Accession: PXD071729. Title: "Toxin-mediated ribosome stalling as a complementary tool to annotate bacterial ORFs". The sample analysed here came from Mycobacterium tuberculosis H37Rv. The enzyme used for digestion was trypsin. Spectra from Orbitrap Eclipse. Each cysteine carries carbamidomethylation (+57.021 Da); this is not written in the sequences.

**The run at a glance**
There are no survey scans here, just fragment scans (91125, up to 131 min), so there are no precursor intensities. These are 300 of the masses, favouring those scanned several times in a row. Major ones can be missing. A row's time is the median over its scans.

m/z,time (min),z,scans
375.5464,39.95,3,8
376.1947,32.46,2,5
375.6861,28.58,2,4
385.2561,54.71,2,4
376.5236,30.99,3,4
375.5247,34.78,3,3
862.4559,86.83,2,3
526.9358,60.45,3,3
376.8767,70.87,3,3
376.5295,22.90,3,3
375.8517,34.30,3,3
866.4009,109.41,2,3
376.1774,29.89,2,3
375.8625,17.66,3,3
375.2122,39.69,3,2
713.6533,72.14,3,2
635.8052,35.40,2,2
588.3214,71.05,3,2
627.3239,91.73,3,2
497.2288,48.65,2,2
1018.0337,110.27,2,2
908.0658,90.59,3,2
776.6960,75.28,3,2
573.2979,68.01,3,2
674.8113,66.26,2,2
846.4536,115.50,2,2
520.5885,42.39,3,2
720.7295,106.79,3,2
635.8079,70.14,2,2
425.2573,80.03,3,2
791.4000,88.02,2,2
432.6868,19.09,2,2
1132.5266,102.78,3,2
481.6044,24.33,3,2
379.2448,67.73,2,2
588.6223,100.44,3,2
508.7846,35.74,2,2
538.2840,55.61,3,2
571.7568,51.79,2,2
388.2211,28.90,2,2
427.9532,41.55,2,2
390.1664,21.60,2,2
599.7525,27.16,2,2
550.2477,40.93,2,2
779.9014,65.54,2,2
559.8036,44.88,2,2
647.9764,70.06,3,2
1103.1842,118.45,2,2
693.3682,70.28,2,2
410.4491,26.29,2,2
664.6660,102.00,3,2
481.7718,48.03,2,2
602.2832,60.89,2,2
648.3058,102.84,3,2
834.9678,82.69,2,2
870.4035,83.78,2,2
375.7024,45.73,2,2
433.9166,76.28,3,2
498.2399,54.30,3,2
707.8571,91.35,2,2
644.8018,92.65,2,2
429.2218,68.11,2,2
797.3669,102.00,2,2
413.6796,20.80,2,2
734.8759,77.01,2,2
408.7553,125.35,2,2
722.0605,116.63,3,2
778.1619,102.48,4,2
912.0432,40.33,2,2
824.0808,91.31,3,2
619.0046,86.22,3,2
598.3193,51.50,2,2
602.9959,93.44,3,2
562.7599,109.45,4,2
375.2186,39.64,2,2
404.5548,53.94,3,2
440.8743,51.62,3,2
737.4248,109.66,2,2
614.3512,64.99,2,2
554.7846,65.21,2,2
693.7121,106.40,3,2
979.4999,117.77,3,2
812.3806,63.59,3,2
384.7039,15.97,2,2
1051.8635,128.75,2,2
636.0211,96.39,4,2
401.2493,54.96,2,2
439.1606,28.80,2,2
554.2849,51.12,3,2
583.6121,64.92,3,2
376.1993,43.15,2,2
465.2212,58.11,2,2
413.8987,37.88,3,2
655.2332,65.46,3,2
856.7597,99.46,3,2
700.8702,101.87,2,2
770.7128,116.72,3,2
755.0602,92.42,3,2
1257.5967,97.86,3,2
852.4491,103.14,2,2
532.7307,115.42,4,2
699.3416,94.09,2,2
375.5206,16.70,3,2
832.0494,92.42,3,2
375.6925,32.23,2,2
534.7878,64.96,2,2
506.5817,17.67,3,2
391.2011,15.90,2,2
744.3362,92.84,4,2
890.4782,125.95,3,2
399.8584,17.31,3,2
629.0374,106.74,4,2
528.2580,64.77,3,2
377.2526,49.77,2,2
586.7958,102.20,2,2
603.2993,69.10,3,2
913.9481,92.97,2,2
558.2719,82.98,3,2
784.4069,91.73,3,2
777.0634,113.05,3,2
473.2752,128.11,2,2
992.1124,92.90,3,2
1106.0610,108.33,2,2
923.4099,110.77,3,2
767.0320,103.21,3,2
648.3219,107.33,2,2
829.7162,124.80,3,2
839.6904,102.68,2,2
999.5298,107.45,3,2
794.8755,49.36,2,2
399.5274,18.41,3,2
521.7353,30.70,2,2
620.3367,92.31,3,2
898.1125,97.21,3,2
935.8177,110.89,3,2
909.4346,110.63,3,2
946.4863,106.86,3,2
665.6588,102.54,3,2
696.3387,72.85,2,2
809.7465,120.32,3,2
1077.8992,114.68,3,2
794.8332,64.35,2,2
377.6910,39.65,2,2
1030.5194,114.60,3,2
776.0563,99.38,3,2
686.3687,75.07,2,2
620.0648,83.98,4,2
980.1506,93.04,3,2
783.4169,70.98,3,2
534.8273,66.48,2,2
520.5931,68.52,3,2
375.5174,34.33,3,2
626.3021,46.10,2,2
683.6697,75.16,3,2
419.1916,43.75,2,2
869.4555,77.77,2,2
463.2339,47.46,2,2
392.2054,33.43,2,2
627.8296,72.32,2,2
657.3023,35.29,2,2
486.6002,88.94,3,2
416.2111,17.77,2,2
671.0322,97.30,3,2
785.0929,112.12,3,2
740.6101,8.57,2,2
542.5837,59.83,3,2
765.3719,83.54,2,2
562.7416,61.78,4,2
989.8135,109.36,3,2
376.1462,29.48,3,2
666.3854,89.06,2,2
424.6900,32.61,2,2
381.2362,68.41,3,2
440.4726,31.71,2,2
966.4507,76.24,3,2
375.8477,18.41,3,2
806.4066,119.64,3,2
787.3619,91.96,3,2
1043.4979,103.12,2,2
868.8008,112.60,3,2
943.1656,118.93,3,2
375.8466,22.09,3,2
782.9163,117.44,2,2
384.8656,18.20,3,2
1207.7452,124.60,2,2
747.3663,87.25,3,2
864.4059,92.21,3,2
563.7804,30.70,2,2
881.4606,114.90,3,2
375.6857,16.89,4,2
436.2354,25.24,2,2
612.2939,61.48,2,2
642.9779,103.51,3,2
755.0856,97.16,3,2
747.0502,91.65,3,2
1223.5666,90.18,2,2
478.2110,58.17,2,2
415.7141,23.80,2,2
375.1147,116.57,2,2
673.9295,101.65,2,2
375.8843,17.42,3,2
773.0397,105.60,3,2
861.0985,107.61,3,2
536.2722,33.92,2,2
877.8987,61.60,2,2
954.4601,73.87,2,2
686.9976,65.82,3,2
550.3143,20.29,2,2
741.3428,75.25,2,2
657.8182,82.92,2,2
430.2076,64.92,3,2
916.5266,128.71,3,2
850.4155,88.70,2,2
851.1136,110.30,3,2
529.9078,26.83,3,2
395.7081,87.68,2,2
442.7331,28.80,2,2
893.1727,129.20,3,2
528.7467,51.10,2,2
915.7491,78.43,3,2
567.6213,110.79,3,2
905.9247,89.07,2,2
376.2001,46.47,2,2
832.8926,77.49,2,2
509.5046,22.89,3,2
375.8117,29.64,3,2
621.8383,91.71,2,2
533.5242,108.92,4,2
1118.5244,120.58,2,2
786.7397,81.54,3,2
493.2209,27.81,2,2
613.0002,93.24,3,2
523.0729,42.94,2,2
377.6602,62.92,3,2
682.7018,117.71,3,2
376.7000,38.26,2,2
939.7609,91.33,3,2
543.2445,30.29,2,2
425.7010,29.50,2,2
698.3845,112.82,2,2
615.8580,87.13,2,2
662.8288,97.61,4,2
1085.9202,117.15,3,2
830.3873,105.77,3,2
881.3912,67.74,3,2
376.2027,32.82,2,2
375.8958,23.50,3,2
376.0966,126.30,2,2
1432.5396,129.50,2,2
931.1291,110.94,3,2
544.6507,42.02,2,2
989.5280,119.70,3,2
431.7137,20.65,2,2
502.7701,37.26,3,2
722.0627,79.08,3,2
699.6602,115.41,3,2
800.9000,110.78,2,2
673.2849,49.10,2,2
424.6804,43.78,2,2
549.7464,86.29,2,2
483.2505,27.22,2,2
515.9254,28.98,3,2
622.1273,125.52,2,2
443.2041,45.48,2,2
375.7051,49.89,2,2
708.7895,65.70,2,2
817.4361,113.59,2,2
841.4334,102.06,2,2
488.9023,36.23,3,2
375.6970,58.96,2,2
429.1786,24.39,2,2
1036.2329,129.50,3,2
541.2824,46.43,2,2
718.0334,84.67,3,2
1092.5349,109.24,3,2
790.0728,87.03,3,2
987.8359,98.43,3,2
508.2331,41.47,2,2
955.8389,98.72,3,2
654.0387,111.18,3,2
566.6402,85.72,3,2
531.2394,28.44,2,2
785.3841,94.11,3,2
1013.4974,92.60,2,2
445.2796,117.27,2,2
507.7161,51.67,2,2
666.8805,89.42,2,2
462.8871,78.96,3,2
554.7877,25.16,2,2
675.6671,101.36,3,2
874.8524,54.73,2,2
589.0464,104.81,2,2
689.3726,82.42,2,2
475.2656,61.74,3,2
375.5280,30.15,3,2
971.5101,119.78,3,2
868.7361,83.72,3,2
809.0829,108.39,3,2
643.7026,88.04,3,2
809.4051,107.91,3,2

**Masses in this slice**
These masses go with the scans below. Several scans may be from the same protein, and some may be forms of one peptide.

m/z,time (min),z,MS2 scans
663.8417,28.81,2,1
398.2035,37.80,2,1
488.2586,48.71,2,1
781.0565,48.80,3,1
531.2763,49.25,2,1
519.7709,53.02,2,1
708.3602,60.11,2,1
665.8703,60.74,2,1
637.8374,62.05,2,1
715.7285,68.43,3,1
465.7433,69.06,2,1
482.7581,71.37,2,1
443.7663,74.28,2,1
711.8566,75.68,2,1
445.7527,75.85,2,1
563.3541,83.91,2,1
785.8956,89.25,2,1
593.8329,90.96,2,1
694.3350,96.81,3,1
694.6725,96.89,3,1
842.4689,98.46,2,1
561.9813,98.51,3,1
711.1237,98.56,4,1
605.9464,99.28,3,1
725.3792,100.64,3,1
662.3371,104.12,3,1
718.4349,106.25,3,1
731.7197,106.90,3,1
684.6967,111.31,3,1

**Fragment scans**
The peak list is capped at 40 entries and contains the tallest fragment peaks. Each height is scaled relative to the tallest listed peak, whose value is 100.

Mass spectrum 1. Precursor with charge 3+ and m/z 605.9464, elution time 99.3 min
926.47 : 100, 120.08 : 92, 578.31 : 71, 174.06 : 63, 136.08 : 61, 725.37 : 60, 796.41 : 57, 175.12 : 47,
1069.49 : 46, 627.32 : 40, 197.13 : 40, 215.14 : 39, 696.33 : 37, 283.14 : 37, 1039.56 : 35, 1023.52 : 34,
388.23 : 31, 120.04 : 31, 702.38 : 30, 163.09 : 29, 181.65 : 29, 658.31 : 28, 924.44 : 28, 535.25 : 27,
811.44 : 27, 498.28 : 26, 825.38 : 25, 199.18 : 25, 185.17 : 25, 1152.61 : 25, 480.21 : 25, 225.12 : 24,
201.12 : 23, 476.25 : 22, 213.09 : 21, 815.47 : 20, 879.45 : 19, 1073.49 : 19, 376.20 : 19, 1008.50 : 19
Proposed peptide: ELDGTEVEM[Oxidation]AFW[Trp->Kynurenin]NVR
Estimated probability: 0.40
Assignments:
  120.08 F immonium
  175.12 y1
  215.14 a2
  225.12 b2-18
  388.23 y3
  578.31 y4
  725.37 y5
  796.41 y6
  879.45 y7-64

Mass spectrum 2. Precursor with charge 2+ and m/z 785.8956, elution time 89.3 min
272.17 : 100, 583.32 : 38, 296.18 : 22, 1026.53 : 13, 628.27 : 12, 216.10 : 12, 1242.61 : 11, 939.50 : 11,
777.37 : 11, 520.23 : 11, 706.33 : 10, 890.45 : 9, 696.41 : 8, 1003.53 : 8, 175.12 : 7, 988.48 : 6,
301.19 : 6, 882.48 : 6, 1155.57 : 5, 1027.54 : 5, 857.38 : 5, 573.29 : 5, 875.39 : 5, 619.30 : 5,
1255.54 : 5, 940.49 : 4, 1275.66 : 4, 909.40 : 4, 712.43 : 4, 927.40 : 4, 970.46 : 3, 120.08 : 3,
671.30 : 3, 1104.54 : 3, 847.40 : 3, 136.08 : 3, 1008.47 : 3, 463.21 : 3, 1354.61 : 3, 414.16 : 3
Proposed peptide: SAGLSESGWIPVDPR
Estimated probability: 0.99
Assignments:
  175.12 y1
  216.10 b3
  272.17 y2
  583.32 y5
  671.30 b8-18
  696.41 y6
  847.40 a9
  857.38 b9-18
  875.39 b9
  882.48 y7
  939.50 y8
  970.46 b10-18
  988.48 b10
  1155.57 y10
  1242.61 y11
Looks chimeric with: AVAHATDCTVNDVILASVGGACR [z=3] - y4 463.21, y5 520.23, y6 619.30, y7 706.33, y8 777.37, y9 890.45, b9 927.40, y10 1003.53, b12 1255.54, b13 1354.61

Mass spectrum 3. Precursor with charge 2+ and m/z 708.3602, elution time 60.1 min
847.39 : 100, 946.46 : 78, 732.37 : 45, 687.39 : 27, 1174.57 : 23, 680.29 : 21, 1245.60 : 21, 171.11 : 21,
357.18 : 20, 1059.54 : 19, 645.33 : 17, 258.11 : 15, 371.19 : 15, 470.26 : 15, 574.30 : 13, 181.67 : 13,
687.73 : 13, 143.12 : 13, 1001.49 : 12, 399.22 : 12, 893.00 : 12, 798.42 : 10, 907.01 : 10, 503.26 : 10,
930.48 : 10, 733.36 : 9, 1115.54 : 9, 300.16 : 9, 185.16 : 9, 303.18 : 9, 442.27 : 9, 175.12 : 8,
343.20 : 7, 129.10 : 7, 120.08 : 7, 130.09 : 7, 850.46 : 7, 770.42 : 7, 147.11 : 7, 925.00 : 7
Proposed peptide: VAADLVDSAAAEGAR
Estimated probability: 0.99
Assignments:
  143.12 a2
  171.11 b2
  175.12 y1
  258.11 int AAD
  300.16 int ADL
  303.18 y3
  357.18 b4
  371.19 int AADL
  399.22 int ADLV
  442.27 a5
  470.26 b5
  503.26 y5
  574.30 y6
  645.33 y7
  732.37 y8
  847.39 y9
  946.46 y10
  1059.54 y11
  1174.57 y12
  1245.60 y13

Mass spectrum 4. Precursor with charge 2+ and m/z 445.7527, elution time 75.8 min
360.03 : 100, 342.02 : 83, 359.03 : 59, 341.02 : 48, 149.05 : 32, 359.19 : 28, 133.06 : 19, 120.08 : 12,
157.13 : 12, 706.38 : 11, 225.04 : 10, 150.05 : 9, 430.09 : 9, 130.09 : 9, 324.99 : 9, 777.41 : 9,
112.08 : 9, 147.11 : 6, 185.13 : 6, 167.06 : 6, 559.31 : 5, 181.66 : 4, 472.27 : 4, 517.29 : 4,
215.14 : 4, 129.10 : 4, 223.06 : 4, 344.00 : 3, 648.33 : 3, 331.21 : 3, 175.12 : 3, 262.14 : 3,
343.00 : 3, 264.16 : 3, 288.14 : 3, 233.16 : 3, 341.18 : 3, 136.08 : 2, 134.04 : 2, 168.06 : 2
Proposed peptide: IAFSLPDK
Estimated probability: 0.99
Assignments:
  120.08 F immonium
  129.10 y1-18
  130.09 y1-17
  147.11 y1
  157.13 a2
  185.13 b2
  262.14 y2
  341.18 y3-18
  359.19 y3
  472.27 y4
  559.31 y5
  706.38 y6
  777.41 y7

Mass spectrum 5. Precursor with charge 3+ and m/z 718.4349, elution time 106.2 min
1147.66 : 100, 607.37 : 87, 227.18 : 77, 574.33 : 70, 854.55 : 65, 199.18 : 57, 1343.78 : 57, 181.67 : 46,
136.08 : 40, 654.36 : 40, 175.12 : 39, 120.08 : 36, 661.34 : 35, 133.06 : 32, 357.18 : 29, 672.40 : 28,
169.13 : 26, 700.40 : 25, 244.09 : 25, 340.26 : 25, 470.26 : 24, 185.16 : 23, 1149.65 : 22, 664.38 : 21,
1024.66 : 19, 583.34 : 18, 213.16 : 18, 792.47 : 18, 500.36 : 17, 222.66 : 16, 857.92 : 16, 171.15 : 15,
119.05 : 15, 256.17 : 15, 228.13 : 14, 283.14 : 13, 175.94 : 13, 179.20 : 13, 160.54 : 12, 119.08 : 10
Proposed peptide: LLLIDAGLPVPTTQIPVVHR isolated at M+1
Estimated probability: 0.90
Assignments:
  175.12 y1
  199.18 a2
  227.18 b2
  244.09 int DAG
  340.26 b3
  357.18 int IDAG
  574.33 y10^2
  607.37 y5
  672.40 y12^2
  1147.66 y10
  1343.78 y12

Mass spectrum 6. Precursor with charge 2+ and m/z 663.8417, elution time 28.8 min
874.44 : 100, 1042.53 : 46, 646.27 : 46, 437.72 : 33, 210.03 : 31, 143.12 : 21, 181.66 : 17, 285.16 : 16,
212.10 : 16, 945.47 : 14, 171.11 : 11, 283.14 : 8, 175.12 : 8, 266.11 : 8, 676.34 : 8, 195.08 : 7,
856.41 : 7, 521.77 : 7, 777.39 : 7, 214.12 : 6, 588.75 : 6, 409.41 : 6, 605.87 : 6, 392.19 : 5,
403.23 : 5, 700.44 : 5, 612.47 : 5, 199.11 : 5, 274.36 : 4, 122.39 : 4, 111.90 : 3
Proposed peptide: AVNPAPTANSTQR
Estimated probability: 0.99
Assignments:
  143.12 a2
  171.11 b2
  175.12 y1
  199.11 int PT
  212.10 int NP
  214.12 int VN
  283.14 int NPA
  285.16 b3
  437.72 y8^2
  521.77 y10^2
  676.34 y6
  777.39 y7
  874.44 y8
  945.47 y9
  1042.53 y10

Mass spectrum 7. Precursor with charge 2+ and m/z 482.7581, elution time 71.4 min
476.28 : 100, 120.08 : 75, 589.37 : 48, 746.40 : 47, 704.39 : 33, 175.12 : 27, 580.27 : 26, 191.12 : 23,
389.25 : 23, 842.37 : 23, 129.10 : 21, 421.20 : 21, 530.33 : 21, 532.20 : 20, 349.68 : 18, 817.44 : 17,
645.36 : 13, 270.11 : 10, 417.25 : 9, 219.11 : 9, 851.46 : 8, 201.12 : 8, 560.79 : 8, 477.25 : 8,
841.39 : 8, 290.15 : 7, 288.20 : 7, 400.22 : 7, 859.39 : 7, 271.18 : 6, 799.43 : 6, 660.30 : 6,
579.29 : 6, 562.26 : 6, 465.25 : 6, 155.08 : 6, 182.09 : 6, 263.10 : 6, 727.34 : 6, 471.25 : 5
Proposed peptide: FATDLLER
Estimated probability: 0.98
Assignments:
  120.08 F immonium
  175.12 y1
  191.12 a2
  219.11 b2
  400.22 y3-17
  417.25 y3
  471.25 int DLLE
  530.33 y4
  645.36 y5
  746.40 y6
  799.43 y7-18
  817.44 y7
Looks chimeric with: QAKPGDFDLSTLR [z=3] - y2 288.20, y3 389.25, y4 476.28, y5 589.37, y6 704.39, y7 851.46, b8 859.39

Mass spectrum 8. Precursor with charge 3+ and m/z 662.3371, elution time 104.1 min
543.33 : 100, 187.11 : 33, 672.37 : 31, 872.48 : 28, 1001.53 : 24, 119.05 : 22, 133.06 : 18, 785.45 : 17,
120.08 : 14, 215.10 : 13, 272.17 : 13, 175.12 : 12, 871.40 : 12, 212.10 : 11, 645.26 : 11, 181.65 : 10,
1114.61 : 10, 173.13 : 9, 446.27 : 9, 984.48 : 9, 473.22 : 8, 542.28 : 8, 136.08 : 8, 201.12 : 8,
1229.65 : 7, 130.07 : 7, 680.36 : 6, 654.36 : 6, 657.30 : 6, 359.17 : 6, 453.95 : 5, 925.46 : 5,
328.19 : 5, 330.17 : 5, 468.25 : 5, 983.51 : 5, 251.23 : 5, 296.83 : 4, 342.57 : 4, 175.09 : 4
Proposed peptide: DVLGGAGWDIESLEPATVR
Estimated probability: 0.99
Assignments:
  173.13 int SL-28
  175.12 y1
  187.11 a2
  201.12 int SL
  215.10 b2
  272.17 y5^2
  328.19 b3
  330.17 int IES
  446.27 y4
  543.33 y5
  654.36 y6-18
  672.37 y6
  785.45 y7
  871.40 b9
  872.48 y8
  983.51 y9-18
  984.48 b10
  1001.53 y9
  1114.61 y10
  1229.65 y11

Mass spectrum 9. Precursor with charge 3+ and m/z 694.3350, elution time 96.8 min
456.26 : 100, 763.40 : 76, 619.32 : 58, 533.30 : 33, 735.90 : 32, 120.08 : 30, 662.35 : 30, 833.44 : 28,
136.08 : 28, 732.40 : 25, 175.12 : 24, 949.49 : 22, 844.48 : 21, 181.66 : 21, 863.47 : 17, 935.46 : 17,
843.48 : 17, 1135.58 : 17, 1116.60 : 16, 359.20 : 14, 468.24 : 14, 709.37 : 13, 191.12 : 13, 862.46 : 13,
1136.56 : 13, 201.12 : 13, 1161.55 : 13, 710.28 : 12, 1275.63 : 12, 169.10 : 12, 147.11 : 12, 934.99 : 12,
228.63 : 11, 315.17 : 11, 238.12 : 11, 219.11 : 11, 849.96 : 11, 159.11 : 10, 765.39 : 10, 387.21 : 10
Proposed peptide: GDGDFFAPSAPSVTLYPPSR
Estimated probability: 0.90
Assignments:
  120.08 F immonium
  136.08 Y immonium
  169.10 int AP
  175.12 y1
  201.12 int VT
  228.63 y4^2
  359.20 y3
  456.26 y4
  619.32 y5
  710.28 b7
  732.40 y6
  833.44 y7
  1116.60 y10
Looks chimeric with: AFSVQMPALGESVTEGTVTR [z=3] - b2 219.11, y5 533.30, y6 662.35, y7 763.40, y8 862.46, y9 949.49

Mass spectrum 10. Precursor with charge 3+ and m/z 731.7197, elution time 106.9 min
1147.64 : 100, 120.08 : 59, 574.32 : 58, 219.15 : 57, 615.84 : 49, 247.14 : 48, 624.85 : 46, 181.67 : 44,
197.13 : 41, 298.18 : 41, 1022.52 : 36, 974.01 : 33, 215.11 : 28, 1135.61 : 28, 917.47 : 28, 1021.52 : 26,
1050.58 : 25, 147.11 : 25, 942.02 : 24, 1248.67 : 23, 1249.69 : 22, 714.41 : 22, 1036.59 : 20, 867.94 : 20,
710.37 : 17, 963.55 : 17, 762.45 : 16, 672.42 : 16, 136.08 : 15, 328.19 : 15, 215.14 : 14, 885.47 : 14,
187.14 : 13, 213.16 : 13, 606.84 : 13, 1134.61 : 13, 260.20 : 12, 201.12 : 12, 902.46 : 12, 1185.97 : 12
Proposed peptide: VFIVDEAHM[Oxidation]VTTAGFNALLK isolated at M+1
Estimated probability: 0.60
Assignments:
  120.08 F immonium
  147.11 y1
  187.14 y3^2
  219.15 a2
  247.14 b2
  260.20 y2
  328.19 int IVD
  574.32 b5
  762.45 y7

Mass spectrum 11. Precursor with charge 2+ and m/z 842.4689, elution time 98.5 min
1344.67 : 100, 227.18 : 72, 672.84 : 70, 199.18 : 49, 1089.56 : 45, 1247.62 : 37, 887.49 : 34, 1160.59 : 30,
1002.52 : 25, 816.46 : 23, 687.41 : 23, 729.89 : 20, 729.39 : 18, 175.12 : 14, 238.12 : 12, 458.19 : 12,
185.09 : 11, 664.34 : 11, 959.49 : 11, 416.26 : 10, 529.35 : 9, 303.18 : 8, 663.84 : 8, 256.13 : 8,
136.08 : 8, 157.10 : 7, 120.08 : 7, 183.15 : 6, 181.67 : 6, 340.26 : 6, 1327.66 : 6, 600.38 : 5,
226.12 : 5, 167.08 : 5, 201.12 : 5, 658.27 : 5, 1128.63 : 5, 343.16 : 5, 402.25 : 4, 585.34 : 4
Proposed peptide: LLLPSASDAESALLQR
Estimated probability: 0.99
Assignments:
  157.10 int PS-28
  167.08 int PS-18
  175.12 y1
  185.09 int PS
  199.18 a2
  227.18 b2
  238.12 int PSA-18
  256.13 int PSA
  303.18 y2
  340.26 b3
  343.16 int PSAS
  416.26 y3
  458.19 int PSASD
  529.35 y4
  600.38 y5
  663.84 y13-18^2
  664.34 y13-18^2 iso1
  672.84 y13^2
  687.41 y6
  729.39 y14^2
  729.89 y14^2 iso1
  816.46 y7
  887.49 y8
  1002.52 y9
  1089.56 y10
  1160.59 y11
  1247.62 y12
  1327.66 y13-17
  1344.67 y13

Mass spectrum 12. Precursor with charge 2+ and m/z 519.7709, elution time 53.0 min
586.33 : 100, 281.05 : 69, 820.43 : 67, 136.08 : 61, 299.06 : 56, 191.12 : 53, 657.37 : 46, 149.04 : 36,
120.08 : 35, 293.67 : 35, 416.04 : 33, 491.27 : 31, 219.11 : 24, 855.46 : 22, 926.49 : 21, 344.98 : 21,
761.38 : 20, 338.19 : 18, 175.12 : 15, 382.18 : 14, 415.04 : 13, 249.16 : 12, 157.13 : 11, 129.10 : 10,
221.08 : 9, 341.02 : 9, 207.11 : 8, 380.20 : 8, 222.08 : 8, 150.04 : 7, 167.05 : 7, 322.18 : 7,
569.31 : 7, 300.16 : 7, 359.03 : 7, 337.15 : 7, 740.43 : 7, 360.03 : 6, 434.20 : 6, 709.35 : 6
Proposed peptide: AFYAPVQSR
Estimated probability: 0.99
Assignments:
  120.08 F immonium
  136.08 Y immonium
  175.12 y1
  191.12 a2
  219.11 b2
  293.67 y5^2
  382.18 b3
  569.31 y5-17
  586.33 y5
  657.37 y6
  820.43 y7
Looks chimeric with: IADLTEHLK [z=2] - b3 300.16, y6 740.43, y7 855.46, y8 926.49

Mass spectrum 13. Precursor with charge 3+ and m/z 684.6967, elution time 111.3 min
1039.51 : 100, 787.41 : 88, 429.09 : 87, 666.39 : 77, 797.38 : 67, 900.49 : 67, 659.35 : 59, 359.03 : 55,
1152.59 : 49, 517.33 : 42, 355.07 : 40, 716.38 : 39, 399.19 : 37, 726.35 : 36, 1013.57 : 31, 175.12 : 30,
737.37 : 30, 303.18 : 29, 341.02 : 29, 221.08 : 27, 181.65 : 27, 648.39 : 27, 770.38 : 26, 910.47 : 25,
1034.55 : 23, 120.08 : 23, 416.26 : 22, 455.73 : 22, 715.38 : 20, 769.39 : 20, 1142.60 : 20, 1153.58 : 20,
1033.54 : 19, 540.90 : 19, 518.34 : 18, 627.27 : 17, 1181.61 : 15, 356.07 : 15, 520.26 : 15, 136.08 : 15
Proposed peptide: RDPEEVALELLQNELGAR
Estimated probability: 0.99
Assignments:
  175.12 y1
  303.18 y3
  399.19 b7^2
  416.26 y4
  455.73 b8^2
  520.26 b9^2
  627.27 b5
  659.35 y6
  726.35 b6
  769.39 y7-18
  770.38 y7-17
  787.41 y7
  797.38 b7
  900.49 y8
  910.47 b8
  1013.57 y9
  1039.51 b9
  1152.59 b10

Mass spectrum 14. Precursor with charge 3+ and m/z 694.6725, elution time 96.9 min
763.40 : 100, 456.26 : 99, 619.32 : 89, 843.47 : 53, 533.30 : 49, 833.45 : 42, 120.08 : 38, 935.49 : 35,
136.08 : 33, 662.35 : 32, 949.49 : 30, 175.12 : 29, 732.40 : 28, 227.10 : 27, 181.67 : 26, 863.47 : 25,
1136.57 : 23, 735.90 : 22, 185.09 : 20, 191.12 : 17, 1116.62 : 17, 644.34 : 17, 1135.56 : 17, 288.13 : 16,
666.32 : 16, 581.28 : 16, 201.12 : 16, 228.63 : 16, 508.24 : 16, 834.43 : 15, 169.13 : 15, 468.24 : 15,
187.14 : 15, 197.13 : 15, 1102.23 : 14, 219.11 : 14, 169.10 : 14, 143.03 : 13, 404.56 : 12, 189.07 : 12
Proposed peptide: GDGDFFAPSAPSVTLYPPSR isolated at M+1
Estimated probability: 0.90
Assignments:
  120.08 F immonium
  136.08 Y immonium
  175.12 y1
  228.63 y4^2
  456.26 y4
  619.32 y5
  732.40 y6
  833.45 y7

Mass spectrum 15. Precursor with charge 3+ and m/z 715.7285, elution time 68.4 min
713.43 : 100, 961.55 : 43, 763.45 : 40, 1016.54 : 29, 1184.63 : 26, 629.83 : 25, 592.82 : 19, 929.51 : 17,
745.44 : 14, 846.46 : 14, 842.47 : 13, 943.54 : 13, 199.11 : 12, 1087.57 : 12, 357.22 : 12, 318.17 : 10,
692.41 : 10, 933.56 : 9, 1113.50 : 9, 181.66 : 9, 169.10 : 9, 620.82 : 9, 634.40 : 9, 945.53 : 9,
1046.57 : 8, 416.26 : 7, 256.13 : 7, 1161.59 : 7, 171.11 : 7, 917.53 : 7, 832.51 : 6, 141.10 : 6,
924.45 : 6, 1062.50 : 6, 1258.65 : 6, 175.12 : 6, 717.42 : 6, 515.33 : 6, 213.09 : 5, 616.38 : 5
Proposed peptide: EPRPVLAPTPASSEPTVAAVR
Estimated probability: 0.99
Assignments:
  141.10 int AP-28
  169.10 int AP
  171.11 int VA
  175.12 y1
  199.11 a2
  256.13 int PAS
  357.22 y7^2
  416.26 y4
  515.33 y5
  592.82 y12^2
  616.38 y6
  634.40 int PRPVLA
  692.41 b6
  713.43 y7
  745.44 b7-18
  763.45 b7
  842.47 y8
  929.51 y9
  933.56 a9
  943.54 b9-18
  961.55 b9
  1016.54 y10
  1087.57 y11
  1184.63 y12

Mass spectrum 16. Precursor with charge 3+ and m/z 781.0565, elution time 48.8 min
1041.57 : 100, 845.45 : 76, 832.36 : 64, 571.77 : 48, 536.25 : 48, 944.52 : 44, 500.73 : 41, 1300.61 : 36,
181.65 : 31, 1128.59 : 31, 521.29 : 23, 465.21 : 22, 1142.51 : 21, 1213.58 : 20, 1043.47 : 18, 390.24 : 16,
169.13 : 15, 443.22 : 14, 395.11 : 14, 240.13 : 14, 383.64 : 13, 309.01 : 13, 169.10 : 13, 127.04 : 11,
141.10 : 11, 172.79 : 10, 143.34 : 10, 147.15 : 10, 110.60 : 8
Proposed peptide: VRCETGEPAAAASPVGGGANVATAK
Estimated probability: 0.90
Assignments:
  141.10 int PA-28
  169.10 int PA
  240.13 int PAA
  390.24 y4
  465.21 b8^2
  500.73 b9^2
  521.29 y12^2
  536.25 b10^2
  571.77 b11^2
  832.36 b7
  845.45 y10
  944.52 y11
  1041.57 y12
  1128.59 y13
  1142.51 b11
  1213.58 b12
  1300.61 b13

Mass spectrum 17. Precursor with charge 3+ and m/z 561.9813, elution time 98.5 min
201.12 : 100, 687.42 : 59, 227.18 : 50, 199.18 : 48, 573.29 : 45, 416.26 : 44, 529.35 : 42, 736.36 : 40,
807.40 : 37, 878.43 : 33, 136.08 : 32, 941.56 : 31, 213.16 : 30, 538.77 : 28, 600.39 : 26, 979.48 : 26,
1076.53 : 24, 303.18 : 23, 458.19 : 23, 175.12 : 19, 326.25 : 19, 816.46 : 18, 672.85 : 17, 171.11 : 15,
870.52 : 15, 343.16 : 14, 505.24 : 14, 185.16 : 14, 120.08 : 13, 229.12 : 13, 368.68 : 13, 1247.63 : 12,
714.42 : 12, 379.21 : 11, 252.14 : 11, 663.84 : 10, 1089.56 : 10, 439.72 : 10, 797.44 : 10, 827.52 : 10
The same neutral mass as scan 11, at another charge and at about the same time. Shared peaks include scan 11's y3, y4, y5, y6, y7, y10, y12 and y13^2.
Proposed peptide: LLLPSASDAESALLQR
Estimated probability: 0.99
Assignments:
  175.12 y1
  199.18 a2
  227.18 b2
  303.18 y2
  416.26 y3
  458.19 int PSASD
  529.35 y4
  600.39 y5
  663.84 y13-18^2
  672.85 y13^2
  687.42 y6
  797.44 b8
  816.46 y7
  1089.56 y10
  1247.63 y12
Looks chimeric with: DLNLLRPIYAPTAAYGHFGR [z=4] - b2 229.12, b3 343.16, y3 379.21, y5 573.29, y6 736.36, y7 807.40, y8 878.43, y9 979.48, y10 1076.53

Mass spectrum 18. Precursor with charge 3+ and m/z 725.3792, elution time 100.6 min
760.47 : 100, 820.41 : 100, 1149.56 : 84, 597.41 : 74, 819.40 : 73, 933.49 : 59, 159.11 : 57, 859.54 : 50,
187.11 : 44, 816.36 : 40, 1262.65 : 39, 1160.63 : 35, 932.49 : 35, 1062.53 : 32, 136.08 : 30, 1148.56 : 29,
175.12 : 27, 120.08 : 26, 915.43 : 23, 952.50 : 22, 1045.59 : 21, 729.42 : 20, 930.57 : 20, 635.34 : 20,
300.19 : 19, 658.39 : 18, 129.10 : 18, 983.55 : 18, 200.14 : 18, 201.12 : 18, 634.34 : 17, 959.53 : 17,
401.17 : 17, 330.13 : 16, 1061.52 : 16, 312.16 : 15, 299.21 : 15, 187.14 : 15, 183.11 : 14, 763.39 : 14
Proposed peptide: ICEQEGVVVDDAVYPLVIR
Estimated probability: 0.99
Assignments:
  136.08 Y immonium
  175.12 y1
  299.21 y5^2
  330.13 int VDD
  401.17 int VDDA
  597.41 y5
  729.42 y13^2
  760.47 y6
  816.36 b7
  859.54 y7
  915.43 b8
  930.57 y8
  1045.59 y9
  1160.63 y10
Looks chimeric with: SVLSELGEMEVVR [z=2] - b2 187.11, b3 300.19, y7 819.40, y8 932.49, y10 1148.56

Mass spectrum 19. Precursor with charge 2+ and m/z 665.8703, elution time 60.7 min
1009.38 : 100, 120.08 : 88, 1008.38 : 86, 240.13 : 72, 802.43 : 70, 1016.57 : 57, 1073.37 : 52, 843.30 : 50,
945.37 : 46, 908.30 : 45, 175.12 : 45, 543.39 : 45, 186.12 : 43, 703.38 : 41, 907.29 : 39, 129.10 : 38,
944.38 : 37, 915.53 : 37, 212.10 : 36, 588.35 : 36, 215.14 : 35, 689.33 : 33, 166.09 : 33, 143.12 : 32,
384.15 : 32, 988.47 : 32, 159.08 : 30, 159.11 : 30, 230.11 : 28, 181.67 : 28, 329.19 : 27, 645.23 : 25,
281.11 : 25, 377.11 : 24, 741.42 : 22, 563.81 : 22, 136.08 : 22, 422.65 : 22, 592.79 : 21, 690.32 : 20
Proposed peptide: SVQTLVDGDKLR
Estimated probability: 0.99
Assignments:
  159.11 a2
  175.12 y1
  563.81 y10-18^2
  588.35 y5
  703.38 y6
  802.43 y7
  915.53 y8
  1016.57 y9

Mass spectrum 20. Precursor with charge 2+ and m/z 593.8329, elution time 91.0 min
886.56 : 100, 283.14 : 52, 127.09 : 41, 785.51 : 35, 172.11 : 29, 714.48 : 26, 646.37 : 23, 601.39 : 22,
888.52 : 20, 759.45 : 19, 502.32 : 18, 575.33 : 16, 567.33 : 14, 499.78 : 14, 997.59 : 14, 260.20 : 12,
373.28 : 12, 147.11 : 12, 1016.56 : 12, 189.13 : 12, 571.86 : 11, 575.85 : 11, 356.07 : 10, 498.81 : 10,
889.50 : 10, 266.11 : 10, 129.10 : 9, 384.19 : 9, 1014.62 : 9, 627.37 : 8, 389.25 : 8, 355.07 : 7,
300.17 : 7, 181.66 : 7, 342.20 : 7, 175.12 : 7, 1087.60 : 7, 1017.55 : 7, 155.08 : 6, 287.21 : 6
Proposed peptide: VAQELAWLTR
Estimated probability: 0.99
Assignments:
  175.12 y1
  389.25 y3
  499.78 y8-18^2
  575.33 y4
  646.37 y5
  759.45 y6
  1016.56 y8
  1087.60 y9

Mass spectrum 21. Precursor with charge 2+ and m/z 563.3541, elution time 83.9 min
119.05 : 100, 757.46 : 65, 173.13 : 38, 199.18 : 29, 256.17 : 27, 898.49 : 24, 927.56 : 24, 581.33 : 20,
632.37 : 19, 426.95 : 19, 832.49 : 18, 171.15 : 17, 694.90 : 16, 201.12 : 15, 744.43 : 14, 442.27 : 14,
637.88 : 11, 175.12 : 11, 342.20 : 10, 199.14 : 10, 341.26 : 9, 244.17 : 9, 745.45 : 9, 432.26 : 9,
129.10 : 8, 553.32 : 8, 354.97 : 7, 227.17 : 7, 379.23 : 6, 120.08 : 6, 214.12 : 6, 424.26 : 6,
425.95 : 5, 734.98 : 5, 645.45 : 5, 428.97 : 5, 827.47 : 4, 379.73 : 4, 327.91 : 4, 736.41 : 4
Proposed peptide: VVGLPVTTLAR
Estimated probability: 0.90
Assignments:
  171.15 a2
  175.12 y1
  199.14 b2
  256.17 b3
  379.23 y7^2
  757.46 y7
  927.56 y9
Looks chimeric with: SLVNLGGSKSISISVAR [z=3] - b2 201.12, y4 432.26, y6 632.37, y7 745.45, y8 832.49

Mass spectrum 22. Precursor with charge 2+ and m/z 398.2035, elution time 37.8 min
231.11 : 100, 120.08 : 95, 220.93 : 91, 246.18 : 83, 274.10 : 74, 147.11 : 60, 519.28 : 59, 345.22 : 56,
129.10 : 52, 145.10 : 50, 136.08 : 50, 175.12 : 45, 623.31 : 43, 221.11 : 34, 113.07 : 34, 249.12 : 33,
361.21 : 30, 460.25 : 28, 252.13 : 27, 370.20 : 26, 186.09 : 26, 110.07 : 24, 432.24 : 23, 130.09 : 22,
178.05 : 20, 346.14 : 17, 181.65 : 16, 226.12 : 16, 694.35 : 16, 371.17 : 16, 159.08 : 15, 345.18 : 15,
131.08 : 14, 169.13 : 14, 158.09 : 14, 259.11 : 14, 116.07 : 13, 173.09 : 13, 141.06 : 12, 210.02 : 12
Proposed peptide: TAYDLGR
Estimated probability: 0.99
Assignments:
  136.08 Y immonium
  145.10 a2
  158.09 y1-17
  173.09 b2
  175.12 y1
  345.22 y3
  460.25 y4
  623.31 y5
  694.35 y6

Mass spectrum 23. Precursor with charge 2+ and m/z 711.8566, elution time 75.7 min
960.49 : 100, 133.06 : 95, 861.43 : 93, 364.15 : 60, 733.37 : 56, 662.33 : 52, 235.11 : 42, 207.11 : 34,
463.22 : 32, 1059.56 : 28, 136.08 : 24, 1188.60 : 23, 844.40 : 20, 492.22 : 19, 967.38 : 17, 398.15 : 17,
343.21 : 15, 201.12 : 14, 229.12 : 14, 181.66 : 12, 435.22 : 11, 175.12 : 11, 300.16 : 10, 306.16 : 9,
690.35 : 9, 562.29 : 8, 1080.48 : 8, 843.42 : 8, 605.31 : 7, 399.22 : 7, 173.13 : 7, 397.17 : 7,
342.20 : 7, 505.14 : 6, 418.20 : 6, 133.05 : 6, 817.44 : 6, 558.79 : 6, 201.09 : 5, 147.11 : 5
Proposed peptide: YAEVVQAGLGEMR
Estimated probability: 0.99
Assignments:
  136.08 Y immonium
  175.12 y1
  201.09 int AE
  201.12 int EV-28
  207.11 a2
  229.12 int EV
  235.11 b2
  300.16 int AEV
  306.16 y2
  364.15 b3
  399.22 int AEVV
  463.22 b4
  492.22 y4
  562.29 b5
  605.31 y5
  662.33 y6
  690.35 b6
  733.37 y7
  843.42 y8-18
  844.40 y8-17
  861.43 y8
  960.49 y9
  1059.56 y10
  1188.60 y11

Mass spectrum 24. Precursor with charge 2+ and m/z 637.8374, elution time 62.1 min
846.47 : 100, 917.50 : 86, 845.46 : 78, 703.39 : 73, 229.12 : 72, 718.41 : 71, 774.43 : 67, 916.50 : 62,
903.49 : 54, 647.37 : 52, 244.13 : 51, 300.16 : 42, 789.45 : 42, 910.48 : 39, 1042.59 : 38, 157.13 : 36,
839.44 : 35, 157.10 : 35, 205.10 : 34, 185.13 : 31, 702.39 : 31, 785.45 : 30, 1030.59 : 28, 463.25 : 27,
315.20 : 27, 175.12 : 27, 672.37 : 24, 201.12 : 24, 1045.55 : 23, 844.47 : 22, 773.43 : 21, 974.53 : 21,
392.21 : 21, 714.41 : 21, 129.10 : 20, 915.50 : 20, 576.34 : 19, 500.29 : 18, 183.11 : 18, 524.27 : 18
Proposed peptide: INHAYLFSGPR
Estimated probability: 0.90
Assignments:
  175.12 y1
  300.16 b5^2
  524.27 y9^2
  839.44 y7
  910.48 y8
Looks chimeric with: LDAANAAALASSAK [z=2] - b2 229.12, y4 392.21, y5 463.25, y6 576.34, y7 647.37, y8 718.41, y9 789.45, y10 903.49, y11 974.53

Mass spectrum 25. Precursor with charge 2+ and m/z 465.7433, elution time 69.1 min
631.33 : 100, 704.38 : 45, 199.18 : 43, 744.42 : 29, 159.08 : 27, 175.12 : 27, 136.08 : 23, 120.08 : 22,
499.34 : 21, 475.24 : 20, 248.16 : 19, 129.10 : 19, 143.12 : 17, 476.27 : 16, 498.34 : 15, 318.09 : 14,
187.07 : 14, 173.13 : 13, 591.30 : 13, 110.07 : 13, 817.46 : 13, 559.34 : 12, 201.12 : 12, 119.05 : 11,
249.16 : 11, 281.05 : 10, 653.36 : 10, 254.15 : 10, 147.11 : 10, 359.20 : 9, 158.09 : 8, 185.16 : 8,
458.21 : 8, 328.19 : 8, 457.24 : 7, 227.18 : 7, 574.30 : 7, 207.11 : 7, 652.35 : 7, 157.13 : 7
Proposed peptide: DALGVNWR
Estimated probability: 0.99
Assignments:
  158.09 y1-17
  159.08 a2
  175.12 y1
  187.07 b2
  457.24 p-17^2
  458.21 y3-17
  475.24 y3
  631.33 y5
  744.42 y6
Looks chimeric with: LILDVETK [z=2] - y1 147.11, b2 227.18, y2 248.16, y4 476.27, y5 591.30, y6 704.38, y7 817.46

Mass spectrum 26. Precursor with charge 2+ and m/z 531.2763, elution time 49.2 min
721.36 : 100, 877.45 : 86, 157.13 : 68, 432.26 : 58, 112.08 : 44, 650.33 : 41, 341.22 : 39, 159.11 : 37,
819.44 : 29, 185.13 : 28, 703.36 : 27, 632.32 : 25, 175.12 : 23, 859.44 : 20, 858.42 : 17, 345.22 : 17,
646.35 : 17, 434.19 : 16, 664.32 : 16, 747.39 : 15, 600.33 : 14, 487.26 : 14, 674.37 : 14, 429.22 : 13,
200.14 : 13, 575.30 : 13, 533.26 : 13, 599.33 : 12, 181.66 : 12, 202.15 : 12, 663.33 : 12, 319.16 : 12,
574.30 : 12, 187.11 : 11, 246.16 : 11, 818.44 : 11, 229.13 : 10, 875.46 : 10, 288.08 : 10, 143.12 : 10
Relative to scan 19, the neutral mass is about 269.19 Da lighter. Shifted by that mass: that scan's y5 to 319.16 (y3 here), y6 to 434.19 (y4 here), y7 to 533.26 (y5 here), y8 to 646.35 (y6 here), y9 to 747.39 (y7 here).
Proposed peptide: SVQTLVDGDK
Estimated probability: 0.99
Assignments:
  159.11 a2
  187.11 b2
  319.16 y3
  429.22 y8-18^2
  434.19 y4
  533.26 y5
  646.35 y6
  747.39 y7
  858.42 y8-17
  875.46 y8

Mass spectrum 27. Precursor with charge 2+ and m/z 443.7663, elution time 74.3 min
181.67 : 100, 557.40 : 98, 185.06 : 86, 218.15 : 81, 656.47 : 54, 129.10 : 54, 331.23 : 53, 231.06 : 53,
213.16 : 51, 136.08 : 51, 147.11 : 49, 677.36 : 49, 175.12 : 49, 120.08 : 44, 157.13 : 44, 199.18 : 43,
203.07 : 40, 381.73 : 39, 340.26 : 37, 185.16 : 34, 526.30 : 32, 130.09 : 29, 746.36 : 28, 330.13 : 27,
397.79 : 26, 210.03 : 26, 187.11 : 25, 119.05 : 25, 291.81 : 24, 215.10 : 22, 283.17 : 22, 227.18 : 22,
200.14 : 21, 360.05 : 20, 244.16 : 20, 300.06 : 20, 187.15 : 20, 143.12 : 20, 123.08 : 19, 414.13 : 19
Proposed peptide: DDVLLLAK
Estimated probability: 0.99
Assignments:
  129.10 y1-18
  130.09 y1-17
  147.11 y1
  200.14 y2-18
  203.07 a2
  218.15 y2
  231.06 b2
  330.13 b3
  331.23 y3
  340.26 int LLL
  557.40 y5
  656.47 y6

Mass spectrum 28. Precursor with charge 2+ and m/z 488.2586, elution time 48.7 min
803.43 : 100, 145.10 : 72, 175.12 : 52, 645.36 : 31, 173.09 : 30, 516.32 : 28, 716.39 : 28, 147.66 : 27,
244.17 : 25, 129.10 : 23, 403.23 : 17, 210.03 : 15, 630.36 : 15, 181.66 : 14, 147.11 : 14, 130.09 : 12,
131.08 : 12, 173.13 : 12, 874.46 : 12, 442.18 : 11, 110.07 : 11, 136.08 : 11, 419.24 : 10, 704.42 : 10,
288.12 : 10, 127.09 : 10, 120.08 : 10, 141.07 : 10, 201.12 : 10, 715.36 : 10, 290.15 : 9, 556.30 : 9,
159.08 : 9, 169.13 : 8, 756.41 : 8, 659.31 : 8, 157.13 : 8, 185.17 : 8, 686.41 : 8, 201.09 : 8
Proposed peptide: TASAELLDR
Estimated probability: 0.99
Assignments:
  131.08 int AS-28
  141.07 int AS-18
  145.10 a2
  159.08 int AS
  173.09 b2
  175.12 y1
  201.09 int AE
  288.12 int SAE
  290.15 y2
  403.23 y3
  516.32 y4
  645.36 y5
  716.39 y6
  803.43 y7
  874.46 y8

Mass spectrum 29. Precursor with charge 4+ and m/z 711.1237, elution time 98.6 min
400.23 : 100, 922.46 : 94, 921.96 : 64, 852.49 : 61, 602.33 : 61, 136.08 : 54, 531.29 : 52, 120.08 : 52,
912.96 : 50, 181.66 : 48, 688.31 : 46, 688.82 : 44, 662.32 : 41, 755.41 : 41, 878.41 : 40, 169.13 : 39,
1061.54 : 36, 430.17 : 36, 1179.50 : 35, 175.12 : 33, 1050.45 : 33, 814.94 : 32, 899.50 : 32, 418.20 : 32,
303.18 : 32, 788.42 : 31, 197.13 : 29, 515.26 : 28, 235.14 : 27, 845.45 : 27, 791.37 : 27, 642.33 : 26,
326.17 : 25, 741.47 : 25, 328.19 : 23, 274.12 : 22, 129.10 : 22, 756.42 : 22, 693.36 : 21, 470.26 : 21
Proposed peptide: YRPASFAEVVGQEHVTAPLSVALDAGR isolated at M+1
Estimated probability: 0.90
Assignments:
  120.08 F immonium
  136.08 Y immonium
  175.12 y1
  303.18 y3
  328.19 int EVV
  418.20 y4
  470.26 b4-18
  531.29 y5
  602.33 y6
  788.42 y8
  912.96 b17-18^2
  921.96 b17^2
  922.46 b8
  1061.54 b20-18^2

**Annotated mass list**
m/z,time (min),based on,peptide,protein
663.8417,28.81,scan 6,AVNPAPTANSTQR,dnaX
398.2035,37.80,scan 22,TAYDLGR,"Cullin, a subunit of E3 ubiquitin ligase (O69681)"
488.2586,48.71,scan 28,TASAELLDR,ipdF
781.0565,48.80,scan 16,VRCETGEPAAAASPVGGGANVATAK,dnaX
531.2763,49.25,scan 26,SVQTLVDGDK,tpiA
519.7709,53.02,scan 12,AFYAPVQSR,dnaX
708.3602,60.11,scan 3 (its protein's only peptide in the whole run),VAADLVDSAAAEGAR,ParD-like antitoxin of type II toxin-antitoxin system (O53702) (rests on one peptide)
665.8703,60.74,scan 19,SVQTLVDGDKLR,tpiA
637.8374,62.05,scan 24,INHAYLFSGPR,dnaX
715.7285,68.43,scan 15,EPRPVLAPTPASSEPTVAAVR,dnaX
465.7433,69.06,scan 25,DALGVNWR,dnaX
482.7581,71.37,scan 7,FATDLLER,dnaX
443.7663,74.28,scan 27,DDVLLLAK,"Cullin, a subunit of E3 ubiquitin ligase (O69681)"
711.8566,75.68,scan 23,YAEVVQAGLGEMR,dnaX
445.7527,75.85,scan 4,IAFSLPDK,tpiA
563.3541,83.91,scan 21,VVGLPVTTLAR,"Cullin, a subunit of E3 ubiquitin ligase (O69681)"
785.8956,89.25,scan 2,SAGLSESGWIPVDPR,Possible dehydrogenase/reductase (O07255)
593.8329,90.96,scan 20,VAQELAWLTR,Possible dehydrogenase/reductase (O07255)
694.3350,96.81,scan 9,GDGDFFAPSAPSVTLYPPSR,Possible dehydrogenase/reductase (O07255)
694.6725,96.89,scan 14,GDGDFFAPSAPSVTLYPPSR isolated at M+1,Possible dehydrogenase/reductase (O07255)
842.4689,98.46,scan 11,LLLPSASDAESALLQR,dnaX
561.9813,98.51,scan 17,LLLPSASDAESALLQR,dnaX
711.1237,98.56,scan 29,YRPASFAEVVGQEHVTAPLSVALDAGR isolated at M+1,dnaX
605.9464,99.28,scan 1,ELDGTEVEM[Oxidation]AFW[Trp->Kynurenin]NVR (only a guess),"Transferase (P71805), if the peptide is right"
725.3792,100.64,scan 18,ICEQEGVVVDDAVYPLVIR,dnaX
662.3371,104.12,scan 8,DVLGGAGWDIESLEPATVR,Transferase (P71805)
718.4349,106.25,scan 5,LLLIDAGLPVPTTQIPVVHR isolated at M+1,"Cullin, a subunit of E3 ubiquitin ligase (O69681)"
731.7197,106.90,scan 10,VFIVDEAHM[Oxidation]VTTAGFNALLK isolated at M+1 (uncertain),"dnaX, if the peptide is right"
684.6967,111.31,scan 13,RDPEEVALELLQNELGAR,dnaX

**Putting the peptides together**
- Scans 2, 9, 14 and 20: 3 peptides of Possible dehydrogenase/reductase (Rv0331, O07255). These scans cover residues 261-275, 350-369 and 376-385 of its 388 residues.
- Scans 4, 19 and 26: 3 peptides of Triosephosphate isomerase (tpiA, P9WG43). These scans cover residues 27-34 and 52-63 of its 261 residues.
- Scans 5, 21, 22 and 27: 4 peptides of Cullin, a subunit of E3 ubiquitin ligase (Rv3714c, O69681). These scans cover residues 122-139, 162-169 and 201-220 of its 296 residues.
- Scans 6, 7, 11, 12, 13, 15, 16, 17, 18, 23, 24, 25 and 29: 12 peptides of DNA polymerase III subunit gamma/tau (dnaX, P9WNT9). These scans cover residues 7-44, 110-118, 189-207, 281-288, 332-344, 360-375, 410-430, 492-537 and 556-573 of its 578 residues. Scan 10 may belong here too.